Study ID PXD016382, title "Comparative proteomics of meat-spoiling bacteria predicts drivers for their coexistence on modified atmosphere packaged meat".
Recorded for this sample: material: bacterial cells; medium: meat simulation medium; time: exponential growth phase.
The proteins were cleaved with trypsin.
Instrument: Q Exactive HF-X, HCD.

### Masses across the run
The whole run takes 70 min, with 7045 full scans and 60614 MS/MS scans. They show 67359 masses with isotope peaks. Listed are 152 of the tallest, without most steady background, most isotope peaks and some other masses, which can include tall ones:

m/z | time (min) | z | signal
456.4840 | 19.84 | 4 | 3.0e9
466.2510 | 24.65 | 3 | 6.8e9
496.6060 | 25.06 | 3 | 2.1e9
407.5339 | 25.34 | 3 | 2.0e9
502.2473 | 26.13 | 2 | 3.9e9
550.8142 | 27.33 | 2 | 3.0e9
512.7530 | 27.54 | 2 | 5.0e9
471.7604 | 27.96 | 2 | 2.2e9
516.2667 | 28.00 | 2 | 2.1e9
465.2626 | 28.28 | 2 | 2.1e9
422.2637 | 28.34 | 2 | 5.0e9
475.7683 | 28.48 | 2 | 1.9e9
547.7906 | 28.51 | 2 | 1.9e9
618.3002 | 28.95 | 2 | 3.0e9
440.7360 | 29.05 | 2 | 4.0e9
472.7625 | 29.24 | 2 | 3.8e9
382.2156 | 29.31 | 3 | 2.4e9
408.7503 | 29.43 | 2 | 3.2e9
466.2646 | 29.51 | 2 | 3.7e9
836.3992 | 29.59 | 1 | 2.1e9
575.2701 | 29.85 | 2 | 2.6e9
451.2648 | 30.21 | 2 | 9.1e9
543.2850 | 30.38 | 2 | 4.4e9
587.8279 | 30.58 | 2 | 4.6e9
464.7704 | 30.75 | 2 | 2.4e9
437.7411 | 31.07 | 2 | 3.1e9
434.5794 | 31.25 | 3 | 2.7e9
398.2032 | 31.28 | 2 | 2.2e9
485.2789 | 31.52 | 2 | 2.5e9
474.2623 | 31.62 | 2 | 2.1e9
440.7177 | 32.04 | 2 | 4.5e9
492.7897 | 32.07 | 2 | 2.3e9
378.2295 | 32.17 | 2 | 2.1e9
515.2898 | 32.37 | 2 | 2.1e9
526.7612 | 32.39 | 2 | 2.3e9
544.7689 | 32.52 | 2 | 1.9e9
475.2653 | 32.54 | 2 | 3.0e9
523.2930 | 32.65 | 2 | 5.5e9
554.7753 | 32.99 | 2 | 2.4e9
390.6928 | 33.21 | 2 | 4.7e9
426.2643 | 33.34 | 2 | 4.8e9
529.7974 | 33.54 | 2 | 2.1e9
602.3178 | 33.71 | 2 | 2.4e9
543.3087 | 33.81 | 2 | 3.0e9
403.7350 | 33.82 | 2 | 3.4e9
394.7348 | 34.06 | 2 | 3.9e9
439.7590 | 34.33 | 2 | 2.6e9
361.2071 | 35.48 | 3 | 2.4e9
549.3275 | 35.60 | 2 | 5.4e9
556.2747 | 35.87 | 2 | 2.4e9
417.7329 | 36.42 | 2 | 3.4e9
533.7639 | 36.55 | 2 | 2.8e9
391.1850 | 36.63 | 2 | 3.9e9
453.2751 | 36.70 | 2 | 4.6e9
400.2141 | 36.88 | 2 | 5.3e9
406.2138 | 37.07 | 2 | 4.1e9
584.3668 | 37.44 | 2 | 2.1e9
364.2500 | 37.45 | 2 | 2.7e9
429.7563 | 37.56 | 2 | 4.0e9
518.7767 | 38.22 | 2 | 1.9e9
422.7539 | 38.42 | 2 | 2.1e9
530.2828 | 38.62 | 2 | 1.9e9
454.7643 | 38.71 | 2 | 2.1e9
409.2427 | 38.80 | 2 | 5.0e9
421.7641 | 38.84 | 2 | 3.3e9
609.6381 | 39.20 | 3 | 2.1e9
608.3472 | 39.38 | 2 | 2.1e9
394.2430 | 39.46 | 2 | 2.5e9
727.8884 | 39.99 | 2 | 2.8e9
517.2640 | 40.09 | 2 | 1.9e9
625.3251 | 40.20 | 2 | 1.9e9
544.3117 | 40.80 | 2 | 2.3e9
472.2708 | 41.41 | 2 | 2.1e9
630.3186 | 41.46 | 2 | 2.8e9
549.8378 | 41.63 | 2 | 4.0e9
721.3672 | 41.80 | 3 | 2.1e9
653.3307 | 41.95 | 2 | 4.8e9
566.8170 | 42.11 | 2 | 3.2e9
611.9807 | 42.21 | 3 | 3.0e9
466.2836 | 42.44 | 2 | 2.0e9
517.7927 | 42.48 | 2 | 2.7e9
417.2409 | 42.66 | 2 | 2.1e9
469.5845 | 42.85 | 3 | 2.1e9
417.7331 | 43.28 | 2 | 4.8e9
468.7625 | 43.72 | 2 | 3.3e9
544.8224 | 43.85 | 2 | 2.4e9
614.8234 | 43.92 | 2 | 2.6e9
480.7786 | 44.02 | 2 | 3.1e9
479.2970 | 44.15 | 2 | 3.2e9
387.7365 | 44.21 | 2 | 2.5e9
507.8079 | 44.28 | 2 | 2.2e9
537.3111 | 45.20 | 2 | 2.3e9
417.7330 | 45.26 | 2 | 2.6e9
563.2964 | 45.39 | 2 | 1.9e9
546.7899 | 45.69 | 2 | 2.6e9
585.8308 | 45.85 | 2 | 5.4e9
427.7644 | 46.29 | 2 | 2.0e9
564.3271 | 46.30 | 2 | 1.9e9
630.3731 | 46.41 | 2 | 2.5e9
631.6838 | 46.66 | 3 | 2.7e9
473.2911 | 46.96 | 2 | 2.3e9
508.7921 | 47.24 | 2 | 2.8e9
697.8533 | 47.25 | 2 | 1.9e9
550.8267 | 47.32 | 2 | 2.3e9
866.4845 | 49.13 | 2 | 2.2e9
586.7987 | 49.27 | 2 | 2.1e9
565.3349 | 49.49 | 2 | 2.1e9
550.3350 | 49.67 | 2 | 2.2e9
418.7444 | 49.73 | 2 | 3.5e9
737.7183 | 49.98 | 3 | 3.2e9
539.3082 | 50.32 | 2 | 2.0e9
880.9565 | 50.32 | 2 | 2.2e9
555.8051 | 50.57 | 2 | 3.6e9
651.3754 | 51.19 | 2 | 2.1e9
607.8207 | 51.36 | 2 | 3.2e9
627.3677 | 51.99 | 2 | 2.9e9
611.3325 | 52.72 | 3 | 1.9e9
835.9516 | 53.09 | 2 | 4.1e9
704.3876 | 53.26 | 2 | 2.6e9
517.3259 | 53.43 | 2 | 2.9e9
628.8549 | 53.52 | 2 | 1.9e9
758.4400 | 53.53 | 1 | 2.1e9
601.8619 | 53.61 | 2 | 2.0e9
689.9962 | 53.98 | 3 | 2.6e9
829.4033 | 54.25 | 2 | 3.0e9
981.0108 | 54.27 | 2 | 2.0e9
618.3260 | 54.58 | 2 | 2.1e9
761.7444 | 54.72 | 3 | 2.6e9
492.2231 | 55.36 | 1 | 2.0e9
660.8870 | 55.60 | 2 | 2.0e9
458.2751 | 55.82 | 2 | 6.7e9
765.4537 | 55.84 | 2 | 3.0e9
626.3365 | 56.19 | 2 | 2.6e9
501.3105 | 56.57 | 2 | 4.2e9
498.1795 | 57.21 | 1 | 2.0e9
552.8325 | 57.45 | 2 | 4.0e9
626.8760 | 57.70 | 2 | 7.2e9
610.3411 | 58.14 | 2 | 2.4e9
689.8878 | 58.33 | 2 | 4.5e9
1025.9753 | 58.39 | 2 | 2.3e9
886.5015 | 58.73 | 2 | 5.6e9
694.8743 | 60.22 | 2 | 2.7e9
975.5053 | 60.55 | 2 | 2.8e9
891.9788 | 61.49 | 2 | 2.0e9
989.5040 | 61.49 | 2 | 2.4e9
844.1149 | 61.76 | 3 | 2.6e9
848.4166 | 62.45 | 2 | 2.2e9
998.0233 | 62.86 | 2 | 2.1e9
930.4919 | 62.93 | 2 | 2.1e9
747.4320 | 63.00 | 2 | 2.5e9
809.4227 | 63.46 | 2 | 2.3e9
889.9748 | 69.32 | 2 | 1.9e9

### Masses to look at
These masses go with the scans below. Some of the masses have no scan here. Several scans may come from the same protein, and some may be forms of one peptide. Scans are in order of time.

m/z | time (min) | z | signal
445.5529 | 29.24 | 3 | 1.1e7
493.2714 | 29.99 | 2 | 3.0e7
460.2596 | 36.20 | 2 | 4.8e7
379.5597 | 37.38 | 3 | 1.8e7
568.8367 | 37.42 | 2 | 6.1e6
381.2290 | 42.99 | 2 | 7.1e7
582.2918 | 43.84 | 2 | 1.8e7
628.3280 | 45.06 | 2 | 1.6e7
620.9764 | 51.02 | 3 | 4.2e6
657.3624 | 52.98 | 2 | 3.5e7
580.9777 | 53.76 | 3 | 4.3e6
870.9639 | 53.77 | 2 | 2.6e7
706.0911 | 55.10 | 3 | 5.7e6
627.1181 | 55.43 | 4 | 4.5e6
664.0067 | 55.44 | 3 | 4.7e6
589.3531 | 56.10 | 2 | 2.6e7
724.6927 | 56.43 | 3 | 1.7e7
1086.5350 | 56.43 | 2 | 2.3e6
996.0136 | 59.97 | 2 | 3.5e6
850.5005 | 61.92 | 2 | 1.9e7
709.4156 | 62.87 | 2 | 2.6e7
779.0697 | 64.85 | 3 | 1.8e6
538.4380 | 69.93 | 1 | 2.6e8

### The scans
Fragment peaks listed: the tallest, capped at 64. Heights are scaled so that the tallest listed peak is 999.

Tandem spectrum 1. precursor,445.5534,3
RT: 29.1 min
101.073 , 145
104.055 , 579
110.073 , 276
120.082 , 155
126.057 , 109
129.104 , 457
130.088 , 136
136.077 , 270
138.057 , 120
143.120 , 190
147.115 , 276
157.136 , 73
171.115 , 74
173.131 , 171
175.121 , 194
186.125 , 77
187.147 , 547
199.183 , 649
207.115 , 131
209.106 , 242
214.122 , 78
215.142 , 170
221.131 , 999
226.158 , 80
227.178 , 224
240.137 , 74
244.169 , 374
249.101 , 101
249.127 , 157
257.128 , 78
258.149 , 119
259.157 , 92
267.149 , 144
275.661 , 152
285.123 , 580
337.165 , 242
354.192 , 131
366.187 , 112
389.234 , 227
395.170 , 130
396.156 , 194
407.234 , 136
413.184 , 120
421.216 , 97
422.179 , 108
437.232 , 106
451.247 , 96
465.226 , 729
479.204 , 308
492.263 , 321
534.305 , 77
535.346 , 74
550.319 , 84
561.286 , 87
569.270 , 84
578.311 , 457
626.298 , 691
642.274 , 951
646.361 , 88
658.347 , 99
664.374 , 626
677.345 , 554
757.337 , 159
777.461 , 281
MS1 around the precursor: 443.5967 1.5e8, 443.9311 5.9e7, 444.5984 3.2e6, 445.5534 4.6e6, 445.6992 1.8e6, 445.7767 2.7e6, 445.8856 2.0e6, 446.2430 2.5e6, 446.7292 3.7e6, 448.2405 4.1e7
Marked peaks:
ion	m/z
y2 +HE	285.123
y3 +Q	413.184
y5 +GV	569.270
y6 +G	626.298
y7 +M	757.337
b2 +AH	209.106
b3 +Q	337.165
b4 +Q	465.226
b5 +L	578.311
y3-H2O	395.170
y3-NH3	396.156
b5-NH3	561.286
a4	437.232
a5	550.319
internal GGV	214.122
imm. Q	101.073
imm. M	104.055
imm. H	110.073
Match: AHQQLMGGVQHE
ID confidence: almost certain
Protein: 2-succinyl-5-enolpyruvyl-6-hydroxy-3-cyclohexene-1-carboxylate synthase (menD, A0A9Q3XTB0)

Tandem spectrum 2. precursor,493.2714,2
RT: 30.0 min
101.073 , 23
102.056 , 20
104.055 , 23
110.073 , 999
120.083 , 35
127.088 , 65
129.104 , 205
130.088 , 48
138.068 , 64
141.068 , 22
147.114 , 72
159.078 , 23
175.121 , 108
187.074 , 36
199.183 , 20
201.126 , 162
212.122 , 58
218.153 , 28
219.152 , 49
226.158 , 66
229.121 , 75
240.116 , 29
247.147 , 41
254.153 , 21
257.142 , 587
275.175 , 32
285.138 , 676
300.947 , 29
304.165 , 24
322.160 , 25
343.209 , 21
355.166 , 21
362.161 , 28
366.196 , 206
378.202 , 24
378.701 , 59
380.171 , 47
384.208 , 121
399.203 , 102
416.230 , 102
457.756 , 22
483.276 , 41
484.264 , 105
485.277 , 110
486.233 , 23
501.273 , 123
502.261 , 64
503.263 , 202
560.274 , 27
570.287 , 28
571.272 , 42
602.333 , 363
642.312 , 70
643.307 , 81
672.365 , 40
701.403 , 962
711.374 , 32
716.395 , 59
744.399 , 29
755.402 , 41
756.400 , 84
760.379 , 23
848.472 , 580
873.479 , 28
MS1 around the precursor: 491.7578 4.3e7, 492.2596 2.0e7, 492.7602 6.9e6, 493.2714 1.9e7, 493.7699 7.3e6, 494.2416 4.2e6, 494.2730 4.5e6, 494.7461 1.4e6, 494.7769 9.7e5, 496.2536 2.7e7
Marked peaks:
ion	m/z
y1 +R	175.121
y4 +PGS	416.230
y5 +S	503.263
y6 +V	602.333
y7 +V	701.403
y8 +F	848.472
b2 +HF	285.138
b3 +V	384.208
b4 +V	483.276
y4-NH3	399.203
y5-NH3	486.233
b3-H2O	366.196
a2	257.142
precursor-H2O^2	484.264
internal FV-CO	219.152
internal FV	247.147
imm. H	110.073
imm. F	120.083
Match: HFVVSPGSR
ID confidence: almost certain
Protein: 2-succinyl-5-enolpyruvyl-6-hydroxy-3-cyclohexene-1-carboxylate synthase (menD, A0A9Q3XTB0)

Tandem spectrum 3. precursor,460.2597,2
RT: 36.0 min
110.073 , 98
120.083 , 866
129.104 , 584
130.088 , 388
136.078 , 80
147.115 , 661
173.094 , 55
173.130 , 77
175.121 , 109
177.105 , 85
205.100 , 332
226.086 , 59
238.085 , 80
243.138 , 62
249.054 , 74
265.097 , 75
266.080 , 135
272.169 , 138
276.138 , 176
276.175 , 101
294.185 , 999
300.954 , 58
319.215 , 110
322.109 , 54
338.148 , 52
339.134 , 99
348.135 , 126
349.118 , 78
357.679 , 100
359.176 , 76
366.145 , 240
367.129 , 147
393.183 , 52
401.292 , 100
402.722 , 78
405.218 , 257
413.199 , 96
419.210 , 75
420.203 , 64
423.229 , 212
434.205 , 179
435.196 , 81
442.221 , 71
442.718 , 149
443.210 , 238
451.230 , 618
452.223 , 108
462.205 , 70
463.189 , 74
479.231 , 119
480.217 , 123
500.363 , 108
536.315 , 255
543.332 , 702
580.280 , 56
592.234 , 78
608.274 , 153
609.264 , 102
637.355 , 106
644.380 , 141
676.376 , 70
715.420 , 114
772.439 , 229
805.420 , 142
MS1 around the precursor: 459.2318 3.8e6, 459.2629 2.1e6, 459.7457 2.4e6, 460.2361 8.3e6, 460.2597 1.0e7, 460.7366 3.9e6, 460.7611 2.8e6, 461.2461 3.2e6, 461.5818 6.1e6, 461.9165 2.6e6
Marked peaks:
ion	m/z
y1 +R	175.121
y5	543.332
y5^2	272.169
y6 +T	644.380
y7 +A	715.420
y8 +G	772.439
b2 +FG	205.100
b3 +A	276.138
b4-H2O	359.176
a2	177.105
imm. F	120.083
Match: FGATPISAR
ID confidence: almost certain
Protein: 2-succinyl-5-enolpyruvyl-6-hydroxy-3-cyclohexene-1-carboxylate synthase (menD, A0A9Q3XTB0)

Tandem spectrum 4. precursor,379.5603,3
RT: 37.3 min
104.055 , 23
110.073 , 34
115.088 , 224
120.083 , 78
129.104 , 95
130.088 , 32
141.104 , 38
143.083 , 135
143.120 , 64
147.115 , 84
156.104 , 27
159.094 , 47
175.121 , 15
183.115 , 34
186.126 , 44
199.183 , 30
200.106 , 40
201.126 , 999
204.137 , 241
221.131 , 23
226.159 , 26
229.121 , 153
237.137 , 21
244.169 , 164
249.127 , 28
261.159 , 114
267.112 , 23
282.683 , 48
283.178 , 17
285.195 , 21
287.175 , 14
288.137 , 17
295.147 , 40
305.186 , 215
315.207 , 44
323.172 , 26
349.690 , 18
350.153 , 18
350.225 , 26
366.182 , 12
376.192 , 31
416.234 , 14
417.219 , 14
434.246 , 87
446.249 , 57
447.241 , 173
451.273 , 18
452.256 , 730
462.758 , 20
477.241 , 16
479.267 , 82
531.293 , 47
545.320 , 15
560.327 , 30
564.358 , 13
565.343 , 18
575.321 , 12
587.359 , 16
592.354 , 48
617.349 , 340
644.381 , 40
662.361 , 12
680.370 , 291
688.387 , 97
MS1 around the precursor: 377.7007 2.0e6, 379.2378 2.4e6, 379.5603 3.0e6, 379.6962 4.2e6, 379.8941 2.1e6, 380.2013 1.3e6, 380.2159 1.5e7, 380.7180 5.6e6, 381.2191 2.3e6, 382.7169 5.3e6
Marked peaks:
ion	m/z
y1 +K	147.115
y2 +P	244.169
y3 +A	315.207
y4 +M	446.249
y5 +V	545.320
y8^2 +HEI	462.758
b3 +LVH	350.225
b4 +E	479.267
b5 +I	592.354
y1-H2O	129.104
y1-NH3	130.088
y2-H2O	226.159
a4	451.273
a5	564.358
imm. M	104.055
imm. H	110.073
Match: LVHEIVMAPK
ID confidence: highly likely
Protein: 2-succinyl-5-enolpyruvyl-6-hydroxy-3-cyclohexene-1-carboxylate synthase (menD, A0A9Q3XTB0)
Probable second peptide in the scan: AAGLWGGK (2+), giving b2 143.083, b3 200.106, y2 204.137, y3 261.159, y4 447.241, y5 560.327, y6 617.349, y7 688.387

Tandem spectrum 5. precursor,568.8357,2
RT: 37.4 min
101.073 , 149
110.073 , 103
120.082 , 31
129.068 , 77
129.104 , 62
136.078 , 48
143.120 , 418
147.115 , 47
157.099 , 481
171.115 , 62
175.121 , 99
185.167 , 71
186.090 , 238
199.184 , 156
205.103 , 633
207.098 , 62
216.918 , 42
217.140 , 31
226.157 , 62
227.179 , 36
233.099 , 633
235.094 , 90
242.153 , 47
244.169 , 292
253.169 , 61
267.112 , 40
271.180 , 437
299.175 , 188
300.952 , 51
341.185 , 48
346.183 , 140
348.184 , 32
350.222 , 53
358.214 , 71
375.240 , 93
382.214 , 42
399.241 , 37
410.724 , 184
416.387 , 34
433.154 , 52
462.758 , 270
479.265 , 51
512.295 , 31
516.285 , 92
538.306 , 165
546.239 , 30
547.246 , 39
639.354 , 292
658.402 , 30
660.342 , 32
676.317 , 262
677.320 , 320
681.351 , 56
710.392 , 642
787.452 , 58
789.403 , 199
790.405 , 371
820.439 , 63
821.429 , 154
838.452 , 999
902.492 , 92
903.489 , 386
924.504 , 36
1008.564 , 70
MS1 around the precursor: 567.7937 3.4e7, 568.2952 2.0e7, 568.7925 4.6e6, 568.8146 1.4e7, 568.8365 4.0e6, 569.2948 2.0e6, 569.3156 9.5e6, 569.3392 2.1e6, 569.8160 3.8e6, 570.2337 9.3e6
The same neutral mass as scan 4, in a different charge state and at about the same time. The peaks in common include that scan's b3, b4, y1, y2 and y8^2.
Marked peaks:
ion	m/z
y1 +K	147.115
y2 +P	244.169
y6	658.402
y7 +E	787.452
y8 +H	924.504
y8^2	462.758
y9^2 +V	512.295
b3 +LVH	350.222
b4 +E	479.265
y1-H2O	129.104
y2-H2O	226.157
a2	185.167
imm. H	110.073
Match: LVHEIVMAPK
ID confidence: highly likely
Protein: 2-succinyl-5-enolpyruvyl-6-hydroxy-3-cyclohexene-1-carboxylate synthase (menD, A0A9Q3XTB0)
Probable second peptide in the scan: GAGIQATYTVR (2+), giving b2 129.068, y1 175.121, b3 186.090, b4 299.175, y3 375.240, y4 538.306, y5 639.354, y6 710.392, y7 838.452, y9 1008.564

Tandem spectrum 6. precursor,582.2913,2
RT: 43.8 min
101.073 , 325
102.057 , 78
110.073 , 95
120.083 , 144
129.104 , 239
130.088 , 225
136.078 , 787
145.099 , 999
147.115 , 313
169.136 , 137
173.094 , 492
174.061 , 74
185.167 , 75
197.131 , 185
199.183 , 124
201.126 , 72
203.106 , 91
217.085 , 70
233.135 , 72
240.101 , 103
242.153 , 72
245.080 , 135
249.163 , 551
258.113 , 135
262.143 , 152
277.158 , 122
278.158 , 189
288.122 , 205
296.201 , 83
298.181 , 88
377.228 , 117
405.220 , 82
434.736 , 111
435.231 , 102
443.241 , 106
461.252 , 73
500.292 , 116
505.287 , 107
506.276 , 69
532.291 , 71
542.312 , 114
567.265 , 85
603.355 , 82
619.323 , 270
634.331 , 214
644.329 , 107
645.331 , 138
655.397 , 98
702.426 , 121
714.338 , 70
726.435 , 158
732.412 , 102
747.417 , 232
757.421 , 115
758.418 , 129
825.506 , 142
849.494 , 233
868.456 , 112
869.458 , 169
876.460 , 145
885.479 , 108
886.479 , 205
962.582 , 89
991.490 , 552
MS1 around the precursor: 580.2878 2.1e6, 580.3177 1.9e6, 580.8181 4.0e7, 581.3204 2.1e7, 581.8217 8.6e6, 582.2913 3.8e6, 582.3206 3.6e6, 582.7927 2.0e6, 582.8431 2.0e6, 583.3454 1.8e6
Marked peaks:
ion	m/z
y1 +K	147.115
y2 +M	278.158
y3 +V	377.228
y4 +Q	505.287
y5 +E	634.331
y6 +L	747.417
y7 +E	876.460
y8 +D	991.490
b2 +TA	173.094
b3 +D	288.122
y1-H2O	129.104
y1-NH3	130.088
a2	145.099
imm. Q	101.073
imm. E	102.057
Match: TADELEQVMK
ID confidence: almost certain
Protein: 2-succinyl-5-enolpyruvyl-6-hydroxy-3-cyclohexene-1-carboxylate synthase (menD, A0A9Q3XTB0)
Probable second peptide in the scan: TTIFVQSQIK (2+), giving b2 203.106, y5 603.355, y6 702.426, y7 849.494, y8 962.582

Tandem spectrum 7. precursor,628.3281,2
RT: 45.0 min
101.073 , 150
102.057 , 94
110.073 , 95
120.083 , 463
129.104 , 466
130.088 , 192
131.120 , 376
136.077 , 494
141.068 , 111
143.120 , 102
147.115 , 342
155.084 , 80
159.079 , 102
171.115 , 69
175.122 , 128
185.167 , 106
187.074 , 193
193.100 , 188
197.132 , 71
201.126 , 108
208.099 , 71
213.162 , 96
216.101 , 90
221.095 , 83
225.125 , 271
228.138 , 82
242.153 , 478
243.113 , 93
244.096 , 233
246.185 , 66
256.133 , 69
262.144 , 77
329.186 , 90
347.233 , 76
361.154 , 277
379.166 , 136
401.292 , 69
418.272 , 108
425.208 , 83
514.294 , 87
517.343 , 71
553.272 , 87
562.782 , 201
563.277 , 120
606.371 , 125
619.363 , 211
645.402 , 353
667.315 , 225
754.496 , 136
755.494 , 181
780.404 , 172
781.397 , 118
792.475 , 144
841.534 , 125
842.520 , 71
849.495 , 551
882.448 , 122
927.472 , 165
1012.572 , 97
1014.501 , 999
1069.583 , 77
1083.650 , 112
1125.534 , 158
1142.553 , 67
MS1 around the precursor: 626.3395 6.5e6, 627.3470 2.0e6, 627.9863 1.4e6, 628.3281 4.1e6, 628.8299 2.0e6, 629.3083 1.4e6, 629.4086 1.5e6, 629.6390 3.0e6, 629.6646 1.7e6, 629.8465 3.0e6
Marked peaks:
ion	m/z
y1 +K	147.115
y2 +D	262.144
y3 +Y	425.208
y4 +Q	553.272
y5 +N	667.315
y6 +L	780.404
y7 +F	927.472
y8 +S	1014.501
y9 +Q	1142.553
b2 +IQ	242.153
b3 +S	329.186
y1-H2O	129.104
y1-NH3	130.088
y9-NH3	1125.534
y9-H2O^2	562.782
y9-NH3^2	563.277
b2-NH3	225.125
internal QS	216.101
internal LN	228.138
internal NQ	243.113
imm. Q	101.073
imm. F	120.083
imm. Y	136.077
Match: IQSFLNQYDK
ID confidence: almost certain
Protein: Alpha/beta hydrolase (C122C_0859, A0A9Q3SXU5)

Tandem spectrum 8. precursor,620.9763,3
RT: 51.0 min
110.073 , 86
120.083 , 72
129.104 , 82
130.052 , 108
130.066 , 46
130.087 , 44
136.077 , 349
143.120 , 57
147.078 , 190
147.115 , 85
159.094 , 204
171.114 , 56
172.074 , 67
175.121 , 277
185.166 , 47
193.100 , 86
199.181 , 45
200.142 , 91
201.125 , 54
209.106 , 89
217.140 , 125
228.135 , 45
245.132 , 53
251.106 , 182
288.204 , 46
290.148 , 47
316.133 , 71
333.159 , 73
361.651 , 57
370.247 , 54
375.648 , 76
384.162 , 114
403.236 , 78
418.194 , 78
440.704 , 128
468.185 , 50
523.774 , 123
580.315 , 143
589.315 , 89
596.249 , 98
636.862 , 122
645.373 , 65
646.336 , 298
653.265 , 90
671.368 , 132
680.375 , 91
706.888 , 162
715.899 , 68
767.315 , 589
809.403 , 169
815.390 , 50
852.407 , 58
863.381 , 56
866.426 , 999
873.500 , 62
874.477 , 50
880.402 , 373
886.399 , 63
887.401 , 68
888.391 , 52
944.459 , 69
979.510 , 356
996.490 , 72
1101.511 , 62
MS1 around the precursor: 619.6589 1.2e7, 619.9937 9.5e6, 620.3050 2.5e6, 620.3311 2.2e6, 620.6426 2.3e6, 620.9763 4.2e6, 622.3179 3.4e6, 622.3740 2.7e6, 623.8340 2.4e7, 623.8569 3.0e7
Marked peaks:
ion	m/z
y1 +R	175.121
y2 +D	290.148
y3 +L	403.236
y4 +W	589.315
y5 +G	646.336
y6 +Y	809.403
y7 +G	866.426
y8 +I	979.510
b2 +AH	209.106
b5 +GDS	468.185
b6 +Q	596.249
b7 +G	653.265
b8 +N	767.315
b8^2	384.162
b9 +I	880.402
b9^2	440.704
b8-NH3^2	375.648
b9-NH3	863.381
a9	852.407
internal IG-CO	143.120
internal IG	171.114
internal GN	172.074
internal NI-CO	200.142
internal NI	228.135
imm. H	110.073
imm. Y	136.077
imm. W	159.094
Match: AHGDSQGNIIGYGWLDR picked at isotope +2
ID confidence: almost certain
Protein: Alpha/beta hydrolase (C122C_0859, A0A9Q3SXU5)

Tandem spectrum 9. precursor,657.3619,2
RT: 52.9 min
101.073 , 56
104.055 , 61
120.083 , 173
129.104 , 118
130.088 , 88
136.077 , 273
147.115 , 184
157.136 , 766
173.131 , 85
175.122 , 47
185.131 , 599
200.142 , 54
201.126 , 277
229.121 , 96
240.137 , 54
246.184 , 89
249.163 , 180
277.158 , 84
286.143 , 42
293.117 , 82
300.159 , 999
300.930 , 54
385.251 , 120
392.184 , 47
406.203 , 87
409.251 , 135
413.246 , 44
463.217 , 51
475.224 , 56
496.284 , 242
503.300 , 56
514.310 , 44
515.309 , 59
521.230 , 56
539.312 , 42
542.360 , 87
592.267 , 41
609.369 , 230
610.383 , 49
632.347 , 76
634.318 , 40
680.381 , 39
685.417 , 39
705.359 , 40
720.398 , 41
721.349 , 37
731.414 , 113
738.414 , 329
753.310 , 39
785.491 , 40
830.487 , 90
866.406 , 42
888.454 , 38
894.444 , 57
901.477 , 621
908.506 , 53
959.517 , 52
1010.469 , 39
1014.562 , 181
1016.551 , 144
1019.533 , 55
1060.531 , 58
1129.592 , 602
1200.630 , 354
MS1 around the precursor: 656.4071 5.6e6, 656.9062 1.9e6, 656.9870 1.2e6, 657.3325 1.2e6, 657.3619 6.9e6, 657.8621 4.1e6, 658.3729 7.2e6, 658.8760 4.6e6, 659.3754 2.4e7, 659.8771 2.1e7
Marked peaks:
ion	m/z
y1 +K	147.115
y2 +V	246.184
y3 +Y	409.251
y4 +S	496.284
y5 +L	609.369
y6 +E	738.414
y7 +Y	901.477
y8 +L	1014.562
y9 +D	1129.592
y10 +A	1200.630
b2 +IA	185.131
b3 +D	300.159
b4 +L	413.246
b6 +YE	705.359
y1-H2O	129.104
y1-NH3	130.088
y6-H2O	720.398
a2	157.136
a4	385.251
internal LS-CO	173.131
internal LS	201.126
internal DL	229.121
internal LY-CO	249.163
internal LY	277.158
internal YE	293.117
internal DLY	392.184
internal LYE	406.203
internal DLYE	521.230
imm. Y	136.077
Match: IADLYELSYVK
ID confidence: almost certain
Protein: 2-succinyl-5-enolpyruvyl-6-hydroxy-3-cyclohexene-1-carboxylate synthase (menD, A0A9Q3XTB0)

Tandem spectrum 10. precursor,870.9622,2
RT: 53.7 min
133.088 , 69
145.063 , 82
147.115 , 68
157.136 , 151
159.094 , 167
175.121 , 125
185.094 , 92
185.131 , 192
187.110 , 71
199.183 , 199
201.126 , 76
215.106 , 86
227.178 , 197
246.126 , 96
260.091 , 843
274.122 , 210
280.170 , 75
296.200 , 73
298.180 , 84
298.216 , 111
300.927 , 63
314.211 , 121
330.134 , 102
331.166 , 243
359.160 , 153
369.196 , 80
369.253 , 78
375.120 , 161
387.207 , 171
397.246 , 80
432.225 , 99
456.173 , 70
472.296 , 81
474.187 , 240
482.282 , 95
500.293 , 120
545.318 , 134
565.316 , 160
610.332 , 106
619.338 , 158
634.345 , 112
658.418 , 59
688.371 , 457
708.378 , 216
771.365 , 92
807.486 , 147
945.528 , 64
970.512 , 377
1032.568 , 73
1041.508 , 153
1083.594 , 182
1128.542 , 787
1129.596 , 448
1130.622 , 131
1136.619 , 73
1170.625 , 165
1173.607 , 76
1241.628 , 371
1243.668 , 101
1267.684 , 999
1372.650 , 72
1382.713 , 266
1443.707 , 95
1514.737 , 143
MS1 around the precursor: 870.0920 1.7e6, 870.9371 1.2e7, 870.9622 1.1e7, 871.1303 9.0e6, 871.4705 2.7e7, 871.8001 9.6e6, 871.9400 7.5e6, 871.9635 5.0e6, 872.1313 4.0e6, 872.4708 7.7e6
Marked peaks:
ion	m/z
y1 +K	147.115
y5	619.338
y13	1443.707
b2 +AI	185.131
b3 +I	298.216
b4 +A	369.253
a2	157.136
Match: AIIADSSYTSLLEETK
ID confidence: highly likely
Protein: Alpha/beta hydrolase (C122C_0859, A0A9Q3SXU5)
Probable second peptide in the scan: SGDVDPSLVYYIQER (2+), giving b2 145.063, y1 175.121, b3 260.091, b4 359.160, y3 432.225, b5 474.187, y5 708.378, b8 771.365, y7 970.512, y8 1083.594, y9 1170.625, y10 1267.684, y11 1382.713

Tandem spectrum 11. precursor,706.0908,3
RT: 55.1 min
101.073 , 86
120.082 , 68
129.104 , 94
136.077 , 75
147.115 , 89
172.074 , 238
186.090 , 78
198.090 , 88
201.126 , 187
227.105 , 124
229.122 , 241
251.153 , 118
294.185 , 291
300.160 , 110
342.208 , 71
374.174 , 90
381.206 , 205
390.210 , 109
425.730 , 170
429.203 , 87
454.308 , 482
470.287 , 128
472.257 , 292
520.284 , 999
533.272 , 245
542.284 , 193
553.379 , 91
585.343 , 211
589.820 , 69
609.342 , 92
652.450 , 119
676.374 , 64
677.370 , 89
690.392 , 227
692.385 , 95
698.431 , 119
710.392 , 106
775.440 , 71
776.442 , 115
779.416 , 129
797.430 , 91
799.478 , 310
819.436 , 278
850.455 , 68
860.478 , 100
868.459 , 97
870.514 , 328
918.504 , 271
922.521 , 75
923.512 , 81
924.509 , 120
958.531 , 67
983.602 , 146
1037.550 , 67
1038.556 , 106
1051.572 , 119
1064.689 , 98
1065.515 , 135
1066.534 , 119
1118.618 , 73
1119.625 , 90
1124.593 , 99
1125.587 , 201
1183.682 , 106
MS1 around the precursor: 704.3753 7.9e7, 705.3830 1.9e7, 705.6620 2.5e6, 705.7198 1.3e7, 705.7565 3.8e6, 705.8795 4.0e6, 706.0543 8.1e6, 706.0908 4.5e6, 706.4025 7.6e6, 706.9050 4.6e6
Marked peaks:
ion	m/z
y1 +K	147.115
y4 +PPL	454.308
y5 +V	553.379
y6 +V	652.450
y10	1064.689
b4	470.287
b8	922.521
b9 +E	1051.572
y1-H2O	129.104
imm. Q	101.073
Match: KPLMPQLNEPTTIVVPPLK picked at isotope +1
ID confidence: highly likely
Protein: 2-succinyl-5-enolpyruvyl-6-hydroxy-3-cyclohexene-1-carboxylate synthase (menD, A0A9Q3XTB0)

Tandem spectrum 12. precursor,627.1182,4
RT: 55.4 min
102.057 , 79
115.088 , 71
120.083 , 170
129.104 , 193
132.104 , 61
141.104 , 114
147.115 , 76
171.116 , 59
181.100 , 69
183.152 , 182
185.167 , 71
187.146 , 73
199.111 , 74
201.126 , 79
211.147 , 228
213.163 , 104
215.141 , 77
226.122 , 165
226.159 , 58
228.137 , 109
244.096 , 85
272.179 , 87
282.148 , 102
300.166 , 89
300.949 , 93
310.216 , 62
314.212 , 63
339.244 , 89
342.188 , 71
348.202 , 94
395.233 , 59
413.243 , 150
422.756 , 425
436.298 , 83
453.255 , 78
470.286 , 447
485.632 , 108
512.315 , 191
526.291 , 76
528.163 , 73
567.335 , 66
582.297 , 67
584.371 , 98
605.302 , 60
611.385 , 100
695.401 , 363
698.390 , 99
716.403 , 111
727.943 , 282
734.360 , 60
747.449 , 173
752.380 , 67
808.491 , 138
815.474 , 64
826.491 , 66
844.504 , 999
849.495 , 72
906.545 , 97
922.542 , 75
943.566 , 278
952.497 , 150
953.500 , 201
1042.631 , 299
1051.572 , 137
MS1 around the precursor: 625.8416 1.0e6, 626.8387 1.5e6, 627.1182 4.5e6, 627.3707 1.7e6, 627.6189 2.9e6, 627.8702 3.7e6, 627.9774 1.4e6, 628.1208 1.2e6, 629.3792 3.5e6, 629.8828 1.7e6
Marked peaks:
ion	m/z
y1 +K	147.115
y6	747.449
y7 +P	844.504
y7^2	422.756
y8 +V	943.566
y13^2	727.943
y13^3	485.632
y15^2 +NE	849.495
b2 +KP	226.159
b3 +L	339.244
b4 +M	470.286
b5 +P	567.335
b6 +Q	695.401
b6^2	348.202
b7 +L	808.491
b9 +NE	1051.572
b9^2	526.291
y1-H2O	129.104
y7-H2O	826.491
b4-NH3	453.255
internal PT-CO	171.116
internal PT-H2O	181.100
internal PL-CO	183.152
internal IV-CO	185.167
internal TI-CO	187.146
internal PT	199.111
internal PL	211.147
internal IV	213.163
internal TI	215.141
internal PQ	226.122
internal LN	228.137
internal NE	244.096
internal TIV	314.212
internal PLM	342.188
internal PTTI	413.243
internal PPLK	436.298
internal PTTIV	512.315
internal PQLNE	582.297
internal PTTIVV	611.385
imm. E	102.057
imm. F	120.083
Match: KPLMPQLNEPTTIVVPPLKFDK
ID confidence: almost certain
Protein: 2-succinyl-5-enolpyruvyl-6-hydroxy-3-cyclohexene-1-carboxylate synthase (menD, A0A9Q3XTB0)

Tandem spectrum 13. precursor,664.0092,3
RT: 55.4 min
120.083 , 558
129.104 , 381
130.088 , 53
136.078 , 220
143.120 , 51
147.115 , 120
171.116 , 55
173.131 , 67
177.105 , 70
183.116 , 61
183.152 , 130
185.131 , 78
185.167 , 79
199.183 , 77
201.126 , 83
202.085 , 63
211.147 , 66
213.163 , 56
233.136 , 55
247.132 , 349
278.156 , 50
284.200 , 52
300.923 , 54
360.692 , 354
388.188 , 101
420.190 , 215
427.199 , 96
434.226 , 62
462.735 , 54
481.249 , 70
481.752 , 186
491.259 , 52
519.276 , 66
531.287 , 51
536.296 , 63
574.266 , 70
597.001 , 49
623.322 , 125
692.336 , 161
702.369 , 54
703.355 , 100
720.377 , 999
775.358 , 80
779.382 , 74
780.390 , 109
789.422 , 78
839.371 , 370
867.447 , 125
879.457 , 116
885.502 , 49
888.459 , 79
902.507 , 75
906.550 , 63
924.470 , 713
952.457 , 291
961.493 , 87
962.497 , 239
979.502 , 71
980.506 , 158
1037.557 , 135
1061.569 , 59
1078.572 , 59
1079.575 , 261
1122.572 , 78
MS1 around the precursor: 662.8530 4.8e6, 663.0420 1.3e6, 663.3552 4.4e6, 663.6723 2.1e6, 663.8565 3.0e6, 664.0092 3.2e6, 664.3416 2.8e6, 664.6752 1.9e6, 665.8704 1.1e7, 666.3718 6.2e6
Marked peaks: none
Match: no peptide assigned

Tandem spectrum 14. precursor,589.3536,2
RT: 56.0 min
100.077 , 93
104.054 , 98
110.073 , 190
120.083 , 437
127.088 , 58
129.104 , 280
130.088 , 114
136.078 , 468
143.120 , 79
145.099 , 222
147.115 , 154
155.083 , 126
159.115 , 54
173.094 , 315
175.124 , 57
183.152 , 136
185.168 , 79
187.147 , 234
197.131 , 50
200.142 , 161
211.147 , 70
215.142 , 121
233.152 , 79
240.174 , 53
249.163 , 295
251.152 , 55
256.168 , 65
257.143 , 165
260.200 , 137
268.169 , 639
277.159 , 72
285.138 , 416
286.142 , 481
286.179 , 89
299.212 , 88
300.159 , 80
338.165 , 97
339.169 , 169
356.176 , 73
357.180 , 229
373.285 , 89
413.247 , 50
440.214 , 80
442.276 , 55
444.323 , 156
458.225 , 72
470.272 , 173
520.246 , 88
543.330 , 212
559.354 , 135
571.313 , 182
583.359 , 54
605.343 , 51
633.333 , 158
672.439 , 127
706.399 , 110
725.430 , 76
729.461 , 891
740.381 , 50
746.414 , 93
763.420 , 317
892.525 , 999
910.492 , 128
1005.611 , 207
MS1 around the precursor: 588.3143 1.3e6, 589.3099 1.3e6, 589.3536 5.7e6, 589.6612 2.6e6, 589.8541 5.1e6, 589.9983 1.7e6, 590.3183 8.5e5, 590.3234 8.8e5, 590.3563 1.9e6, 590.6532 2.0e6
Marked peaks:
ion	m/z
y1 +K	147.115
y2 +I	260.200
y3 +L	373.285
y4 +A	444.323
y5 +D	559.354
y6 +I	672.439
y7 +G	729.461
y8 +Y	892.525
y9 +I	1005.611
b2 +AT	173.094
b3 +I	286.179
y1-H2O	129.104
y1-NH3	130.088
b2-H2O	155.083
b3-H2O	268.169
a2	145.099
internal TI-CO	187.147
internal TI-H2O	197.131
internal TI	215.142
internal IY-CO	249.163
internal IY	277.159
internal GID	286.142
internal IDA	300.159
internal GIDA	357.180
internal IDAL	413.247
imm. Y	136.078
Match: ATIYGIDALIK
ID confidence: almost certain
Protein: 2-succinyl-5-enolpyruvyl-6-hydroxy-3-cyclohexene-1-carboxylate synthase (menD, A0A9Q3XTB0)

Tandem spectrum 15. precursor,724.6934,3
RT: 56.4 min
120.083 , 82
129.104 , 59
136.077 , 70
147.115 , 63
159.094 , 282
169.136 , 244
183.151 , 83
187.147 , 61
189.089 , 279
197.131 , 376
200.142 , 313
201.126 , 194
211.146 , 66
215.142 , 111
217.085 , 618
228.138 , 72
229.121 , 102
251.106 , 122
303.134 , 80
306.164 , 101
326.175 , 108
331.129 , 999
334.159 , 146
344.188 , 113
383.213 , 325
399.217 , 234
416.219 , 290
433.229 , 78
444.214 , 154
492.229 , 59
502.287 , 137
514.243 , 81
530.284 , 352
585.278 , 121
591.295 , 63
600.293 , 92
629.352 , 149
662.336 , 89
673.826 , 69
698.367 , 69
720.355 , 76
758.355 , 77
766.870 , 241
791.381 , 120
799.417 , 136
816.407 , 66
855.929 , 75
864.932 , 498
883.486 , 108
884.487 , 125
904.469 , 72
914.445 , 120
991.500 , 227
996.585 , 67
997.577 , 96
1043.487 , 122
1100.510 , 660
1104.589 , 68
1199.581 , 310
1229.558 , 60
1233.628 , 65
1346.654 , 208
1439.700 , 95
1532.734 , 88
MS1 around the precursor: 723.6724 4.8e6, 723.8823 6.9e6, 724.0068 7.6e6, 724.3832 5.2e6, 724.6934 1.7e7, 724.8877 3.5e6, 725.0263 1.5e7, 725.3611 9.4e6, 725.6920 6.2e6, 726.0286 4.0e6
Marked peaks:
ion	m/z
y3 +HSR	399.217
y4 +D	514.243
y5 +A	585.278
y6 +L	698.367
y7 +T	799.417
y8 +D	914.445
y9 +E	1043.487
y10 +G	1100.510
y11 +V	1199.581
y11^2	600.293
y12 +F	1346.654
y12^2	673.826
y13 +W	1532.734
y13^2	766.870
y14^2 +V	816.407
y15^2 +P	864.932
b2 +SE	217.085
b3 +N	331.129
b4 +I	444.214
y13-NH3^2	758.355
y15-H2O^2	855.929
a2	189.089
a3	303.134
a4	416.219
internal PV-CO	169.136
internal IP-CO	183.151
internal TL-CO	187.147
internal PV	197.131
internal NI-CO	200.142
internal IP	211.146
internal TL	215.142
internal NI	228.138
internal WF-CO	306.164
internal WF	334.159
internal PVW	383.213
internal VWF	433.229
internal PVWF	530.284
internal PVWFV	629.352
imm. F	120.083
imm. W	159.094
Match: SENIPVWFVGEDTLADHSR
ID confidence: almost certain
Protein: 2-succinyl-5-enolpyruvyl-6-hydroxy-3-cyclohexene-1-carboxylate synthase (menD, A0A9Q3XTB0)

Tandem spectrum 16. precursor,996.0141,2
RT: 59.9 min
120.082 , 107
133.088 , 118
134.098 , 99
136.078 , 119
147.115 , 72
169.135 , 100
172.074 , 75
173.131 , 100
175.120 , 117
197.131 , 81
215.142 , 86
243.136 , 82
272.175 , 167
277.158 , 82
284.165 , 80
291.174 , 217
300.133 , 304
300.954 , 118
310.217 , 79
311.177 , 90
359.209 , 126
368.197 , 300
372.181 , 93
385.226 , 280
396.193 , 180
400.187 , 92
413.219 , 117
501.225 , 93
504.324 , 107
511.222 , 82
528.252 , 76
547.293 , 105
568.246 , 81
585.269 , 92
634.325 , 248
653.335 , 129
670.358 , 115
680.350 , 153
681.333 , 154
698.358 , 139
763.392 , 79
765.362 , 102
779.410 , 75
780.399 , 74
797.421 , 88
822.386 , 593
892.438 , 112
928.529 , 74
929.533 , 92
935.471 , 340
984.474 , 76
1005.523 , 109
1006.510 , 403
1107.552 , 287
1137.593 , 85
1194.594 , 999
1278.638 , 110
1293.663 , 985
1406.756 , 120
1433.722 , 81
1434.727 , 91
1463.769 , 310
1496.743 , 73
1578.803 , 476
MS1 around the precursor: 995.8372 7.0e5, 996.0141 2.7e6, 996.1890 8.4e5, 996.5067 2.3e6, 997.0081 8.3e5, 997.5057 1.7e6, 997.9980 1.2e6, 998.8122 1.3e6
Marked peaks:
ion	m/z
y1 +R	175.120
y2 +P	272.175
y3 +S	359.209
y5 +ST	547.293
y6 +S	634.325
y7 +M	765.362
y8 +G	822.386
y9 +L	935.471
y10 +A	1006.510
y11 +T	1107.552
y12 +S	1194.594
y13 +V	1293.663
y14 +I	1406.756
y15 +G	1463.769
y16 +D	1578.803
b4	300.133
b5 +I	413.219
b6 +D	528.252
b7 +G	585.269
b8 +I	698.358
b9 +V	797.421
b5-NH3	396.193
b6-NH3	511.222
b7-NH3	568.246
b8-H2O	680.350
b8-NH3	681.333
b9-H2O	779.410
b9-NH3	780.399
a5	385.226
a8	670.358
internal NG	172.074
internal NGID	400.187
Match: GANGIDGIVSTALGMSSTSPR
ID confidence: almost certain
Protein: 2-succinyl-5-enolpyruvyl-6-hydroxy-3-cyclohexene-1-carboxylate synthase (menD, A0A9Q3XTB0)

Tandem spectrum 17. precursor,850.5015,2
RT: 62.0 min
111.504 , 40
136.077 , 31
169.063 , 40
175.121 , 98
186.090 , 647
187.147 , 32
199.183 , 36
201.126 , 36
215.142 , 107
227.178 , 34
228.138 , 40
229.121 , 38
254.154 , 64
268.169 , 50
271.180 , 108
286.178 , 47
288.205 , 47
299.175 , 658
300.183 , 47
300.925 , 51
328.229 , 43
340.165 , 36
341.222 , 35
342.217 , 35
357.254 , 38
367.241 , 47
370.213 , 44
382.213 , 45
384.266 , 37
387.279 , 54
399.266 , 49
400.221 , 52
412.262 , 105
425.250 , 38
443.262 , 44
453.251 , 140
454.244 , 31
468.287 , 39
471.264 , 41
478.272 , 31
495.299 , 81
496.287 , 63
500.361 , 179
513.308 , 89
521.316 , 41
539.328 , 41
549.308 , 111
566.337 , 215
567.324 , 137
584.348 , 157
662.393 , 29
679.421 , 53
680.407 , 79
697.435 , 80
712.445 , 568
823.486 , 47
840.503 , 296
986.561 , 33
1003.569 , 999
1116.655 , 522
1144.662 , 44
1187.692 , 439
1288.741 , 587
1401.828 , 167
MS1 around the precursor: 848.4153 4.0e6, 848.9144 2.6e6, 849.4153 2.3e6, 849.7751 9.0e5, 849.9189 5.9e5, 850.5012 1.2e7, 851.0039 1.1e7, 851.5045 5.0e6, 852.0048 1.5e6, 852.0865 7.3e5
Marked peaks:
ion	m/z
y1 +R	175.121
y2 +I	288.205
y3 +V	387.279
y4 +L	500.361
y6 +PD	712.445
y7 +Q	840.503
y8 +Y	1003.569
y9 +I	1116.655
y10 +A	1187.692
y11 +T	1288.741
y12 +L	1401.828
b2 +AN	186.090
b3 +I	299.175
b4 +L	412.262
b5 +T	513.308
b6 +A	584.348
b7 +I	697.435
b2-NH3	169.063
b5-H2O	495.299
b5-NH3	496.287
b6-H2O	566.337
b6-NH3	567.324
b7-H2O	679.421
b7-NH3	680.407
a3	271.180
a4	384.266
internal LT-CO	187.147
internal IL-CO	199.183
internal DL-CO	201.126
internal LT	215.142
internal IL	227.178
internal NI	228.138
internal DL	229.121
internal LTA-H2O	268.169
internal LTA	286.178
internal ILT	328.229
internal NIL	341.222
internal ILTA	399.266
imm. Y	136.077
Match: ANILTAIYQPDLVIR
ID confidence: almost certain
Protein: 2-succinyl-5-enolpyruvyl-6-hydroxy-3-cyclohexene-1-carboxylate synthase (menD, A0A9Q3XTB0)

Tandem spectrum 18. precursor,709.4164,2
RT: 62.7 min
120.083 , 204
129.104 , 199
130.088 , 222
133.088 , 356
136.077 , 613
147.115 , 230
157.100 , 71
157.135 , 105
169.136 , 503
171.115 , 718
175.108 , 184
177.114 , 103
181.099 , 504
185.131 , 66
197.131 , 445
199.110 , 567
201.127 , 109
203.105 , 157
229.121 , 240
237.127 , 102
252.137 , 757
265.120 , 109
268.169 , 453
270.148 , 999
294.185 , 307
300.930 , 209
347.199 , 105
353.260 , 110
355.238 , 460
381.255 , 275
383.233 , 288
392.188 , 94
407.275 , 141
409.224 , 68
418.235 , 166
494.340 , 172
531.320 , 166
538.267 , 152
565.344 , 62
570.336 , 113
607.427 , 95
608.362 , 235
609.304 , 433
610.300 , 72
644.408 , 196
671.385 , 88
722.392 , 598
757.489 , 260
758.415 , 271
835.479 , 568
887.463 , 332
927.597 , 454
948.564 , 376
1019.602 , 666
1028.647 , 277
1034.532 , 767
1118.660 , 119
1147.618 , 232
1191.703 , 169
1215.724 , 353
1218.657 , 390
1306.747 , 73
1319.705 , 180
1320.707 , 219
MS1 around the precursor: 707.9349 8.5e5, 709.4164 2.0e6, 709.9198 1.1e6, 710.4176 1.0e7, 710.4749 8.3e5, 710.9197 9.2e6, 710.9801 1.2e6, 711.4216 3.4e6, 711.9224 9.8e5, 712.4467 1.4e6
Marked peaks:
ion	m/z
y3 +YAR	409.224
y4 +E	538.267
y5 +A	609.304
y6 +L	722.392
y7 +L	835.479
y8 +L	948.564
y9 +A	1019.602
y10 +V	1118.660
y11 +P	1215.724
y11^2	608.362
b2 +TT	203.105
b6-H2O	565.344
a2	175.108
internal PVA	268.169
internal PVAL	381.255
internal PVALL	494.340
internal PVALLL	607.427
imm. Y	136.077
Match: TTPVALLLAEYAR
ID confidence: almost certain
Protein: 2-succinyl-5-enolpyruvyl-6-hydroxy-3-cyclohexene-1-carboxylate synthase (menD, A0A9Q3XTB0)

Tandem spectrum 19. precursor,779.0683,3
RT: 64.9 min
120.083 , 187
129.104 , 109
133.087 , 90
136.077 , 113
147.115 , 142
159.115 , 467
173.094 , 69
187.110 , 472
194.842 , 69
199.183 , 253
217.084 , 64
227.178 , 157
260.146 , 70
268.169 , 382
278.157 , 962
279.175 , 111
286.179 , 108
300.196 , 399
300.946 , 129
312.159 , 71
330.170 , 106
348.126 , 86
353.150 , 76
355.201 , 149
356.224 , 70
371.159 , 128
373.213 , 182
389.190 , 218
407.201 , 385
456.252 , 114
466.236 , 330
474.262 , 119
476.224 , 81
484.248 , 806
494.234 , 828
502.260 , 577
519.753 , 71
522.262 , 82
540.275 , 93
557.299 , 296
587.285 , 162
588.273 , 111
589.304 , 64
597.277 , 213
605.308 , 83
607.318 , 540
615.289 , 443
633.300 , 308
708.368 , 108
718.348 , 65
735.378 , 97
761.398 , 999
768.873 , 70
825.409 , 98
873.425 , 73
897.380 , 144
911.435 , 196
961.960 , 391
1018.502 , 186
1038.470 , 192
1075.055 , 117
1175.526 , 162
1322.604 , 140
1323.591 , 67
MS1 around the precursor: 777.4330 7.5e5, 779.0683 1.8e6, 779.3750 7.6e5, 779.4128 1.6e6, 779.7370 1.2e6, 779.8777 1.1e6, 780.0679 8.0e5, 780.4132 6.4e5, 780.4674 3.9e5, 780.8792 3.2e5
Marked peaks:
ion	m/z
y9	1038.470
y10 +H	1175.526
y10^2	588.273
y11 +F	1322.604
y12^2 +L	718.348
y13^2 +T	768.873
y14^2 +L	825.409
y16^2 +GD	911.435
y17^2 +T	961.960
y18^2 +L	1018.502
y19^2 +L	1075.055
b2 +SV	187.110
b3 +L	300.196
a2	159.115
internal DLT-H2O	312.159
internal DLT	330.170
imm. F	120.083
Match: SVLLTGDLTLFHDMNGLMMAR
ID confidence: almost certain
Protein: 2-succinyl-5-enolpyruvyl-6-hydroxy-3-cyclohexene-1-carboxylate synthase (menD, A0A9Q3XTB0)

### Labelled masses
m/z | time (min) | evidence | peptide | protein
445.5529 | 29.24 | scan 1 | AHQQLMGGVQHE | menD
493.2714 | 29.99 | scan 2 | HFVVSPGSR | menD
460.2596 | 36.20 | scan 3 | FGATPISAR | menD
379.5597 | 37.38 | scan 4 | LVHEIVMAPK | menD
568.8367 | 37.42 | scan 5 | LVHEIVMAPK | menD
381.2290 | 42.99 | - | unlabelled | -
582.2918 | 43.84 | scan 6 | TADELEQVMK | menD
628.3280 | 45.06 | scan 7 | IQSFLNQYDK | Alpha/beta hydrolase (A0A9Q3SXU5)
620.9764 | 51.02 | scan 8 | AHGDSQGNIIGYGWLDR picked at isotope +2 | Alpha/beta hydrolase (A0A9Q3SXU5)
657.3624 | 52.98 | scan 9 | IADLYELSYVK | menD
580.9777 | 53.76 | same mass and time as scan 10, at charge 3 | AIIADSSYTSLLEETK | Alpha/beta hydrolase (A0A9Q3SXU5)
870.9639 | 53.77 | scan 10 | AIIADSSYTSLLEETK | Alpha/beta hydrolase (A0A9Q3SXU5)
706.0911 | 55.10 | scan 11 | KPLMPQLNEPTTIVVPPLK picked at isotope +1 | menD
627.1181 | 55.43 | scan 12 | KPLMPQLNEPTTIVVPPLKFDK | menD
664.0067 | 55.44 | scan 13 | unlabelled | -
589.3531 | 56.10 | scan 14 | ATIYGIDALIK | menD
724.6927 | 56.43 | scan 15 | SENIPVWFVGEDTLADHSR | menD
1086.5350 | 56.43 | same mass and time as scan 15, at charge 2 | SENIPVWFVGEDTLADHSR | menD
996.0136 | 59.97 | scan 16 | GANGIDGIVSTALGMSSTSPR | menD
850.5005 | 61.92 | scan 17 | ANILTAIYQPDLVIR | menD
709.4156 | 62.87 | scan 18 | TTPVALLLAEYAR | menD
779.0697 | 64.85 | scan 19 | SVLLTGDLTLFHDMNGLMMAR | menD
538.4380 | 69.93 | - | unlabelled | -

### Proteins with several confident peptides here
- Scans 1, 2, 3, 4, 5, 6, 9, 11, 12, 14, 15, 16, 17, 18 and 19: 14 peptides of 2-succinyl-5-enolpyruvyl-6-hydroxy-3-cyclohexene-1-carboxylate synthase (menD, A0A9Q3XTB0). These scans cover residues 24-45, 159-168, 179-200, 254-288, 295-313, 400-420, 422-442, 488-498, 501-510 and 531-542 of its 542 residues.
- Scans 7, 8 and 10: 3 peptides of Alpha/beta hydrolase (C122C_0859, A0A9Q3SXU5). These scans cover residues 124-140, 187-202 and 300-309 of its 309 residues.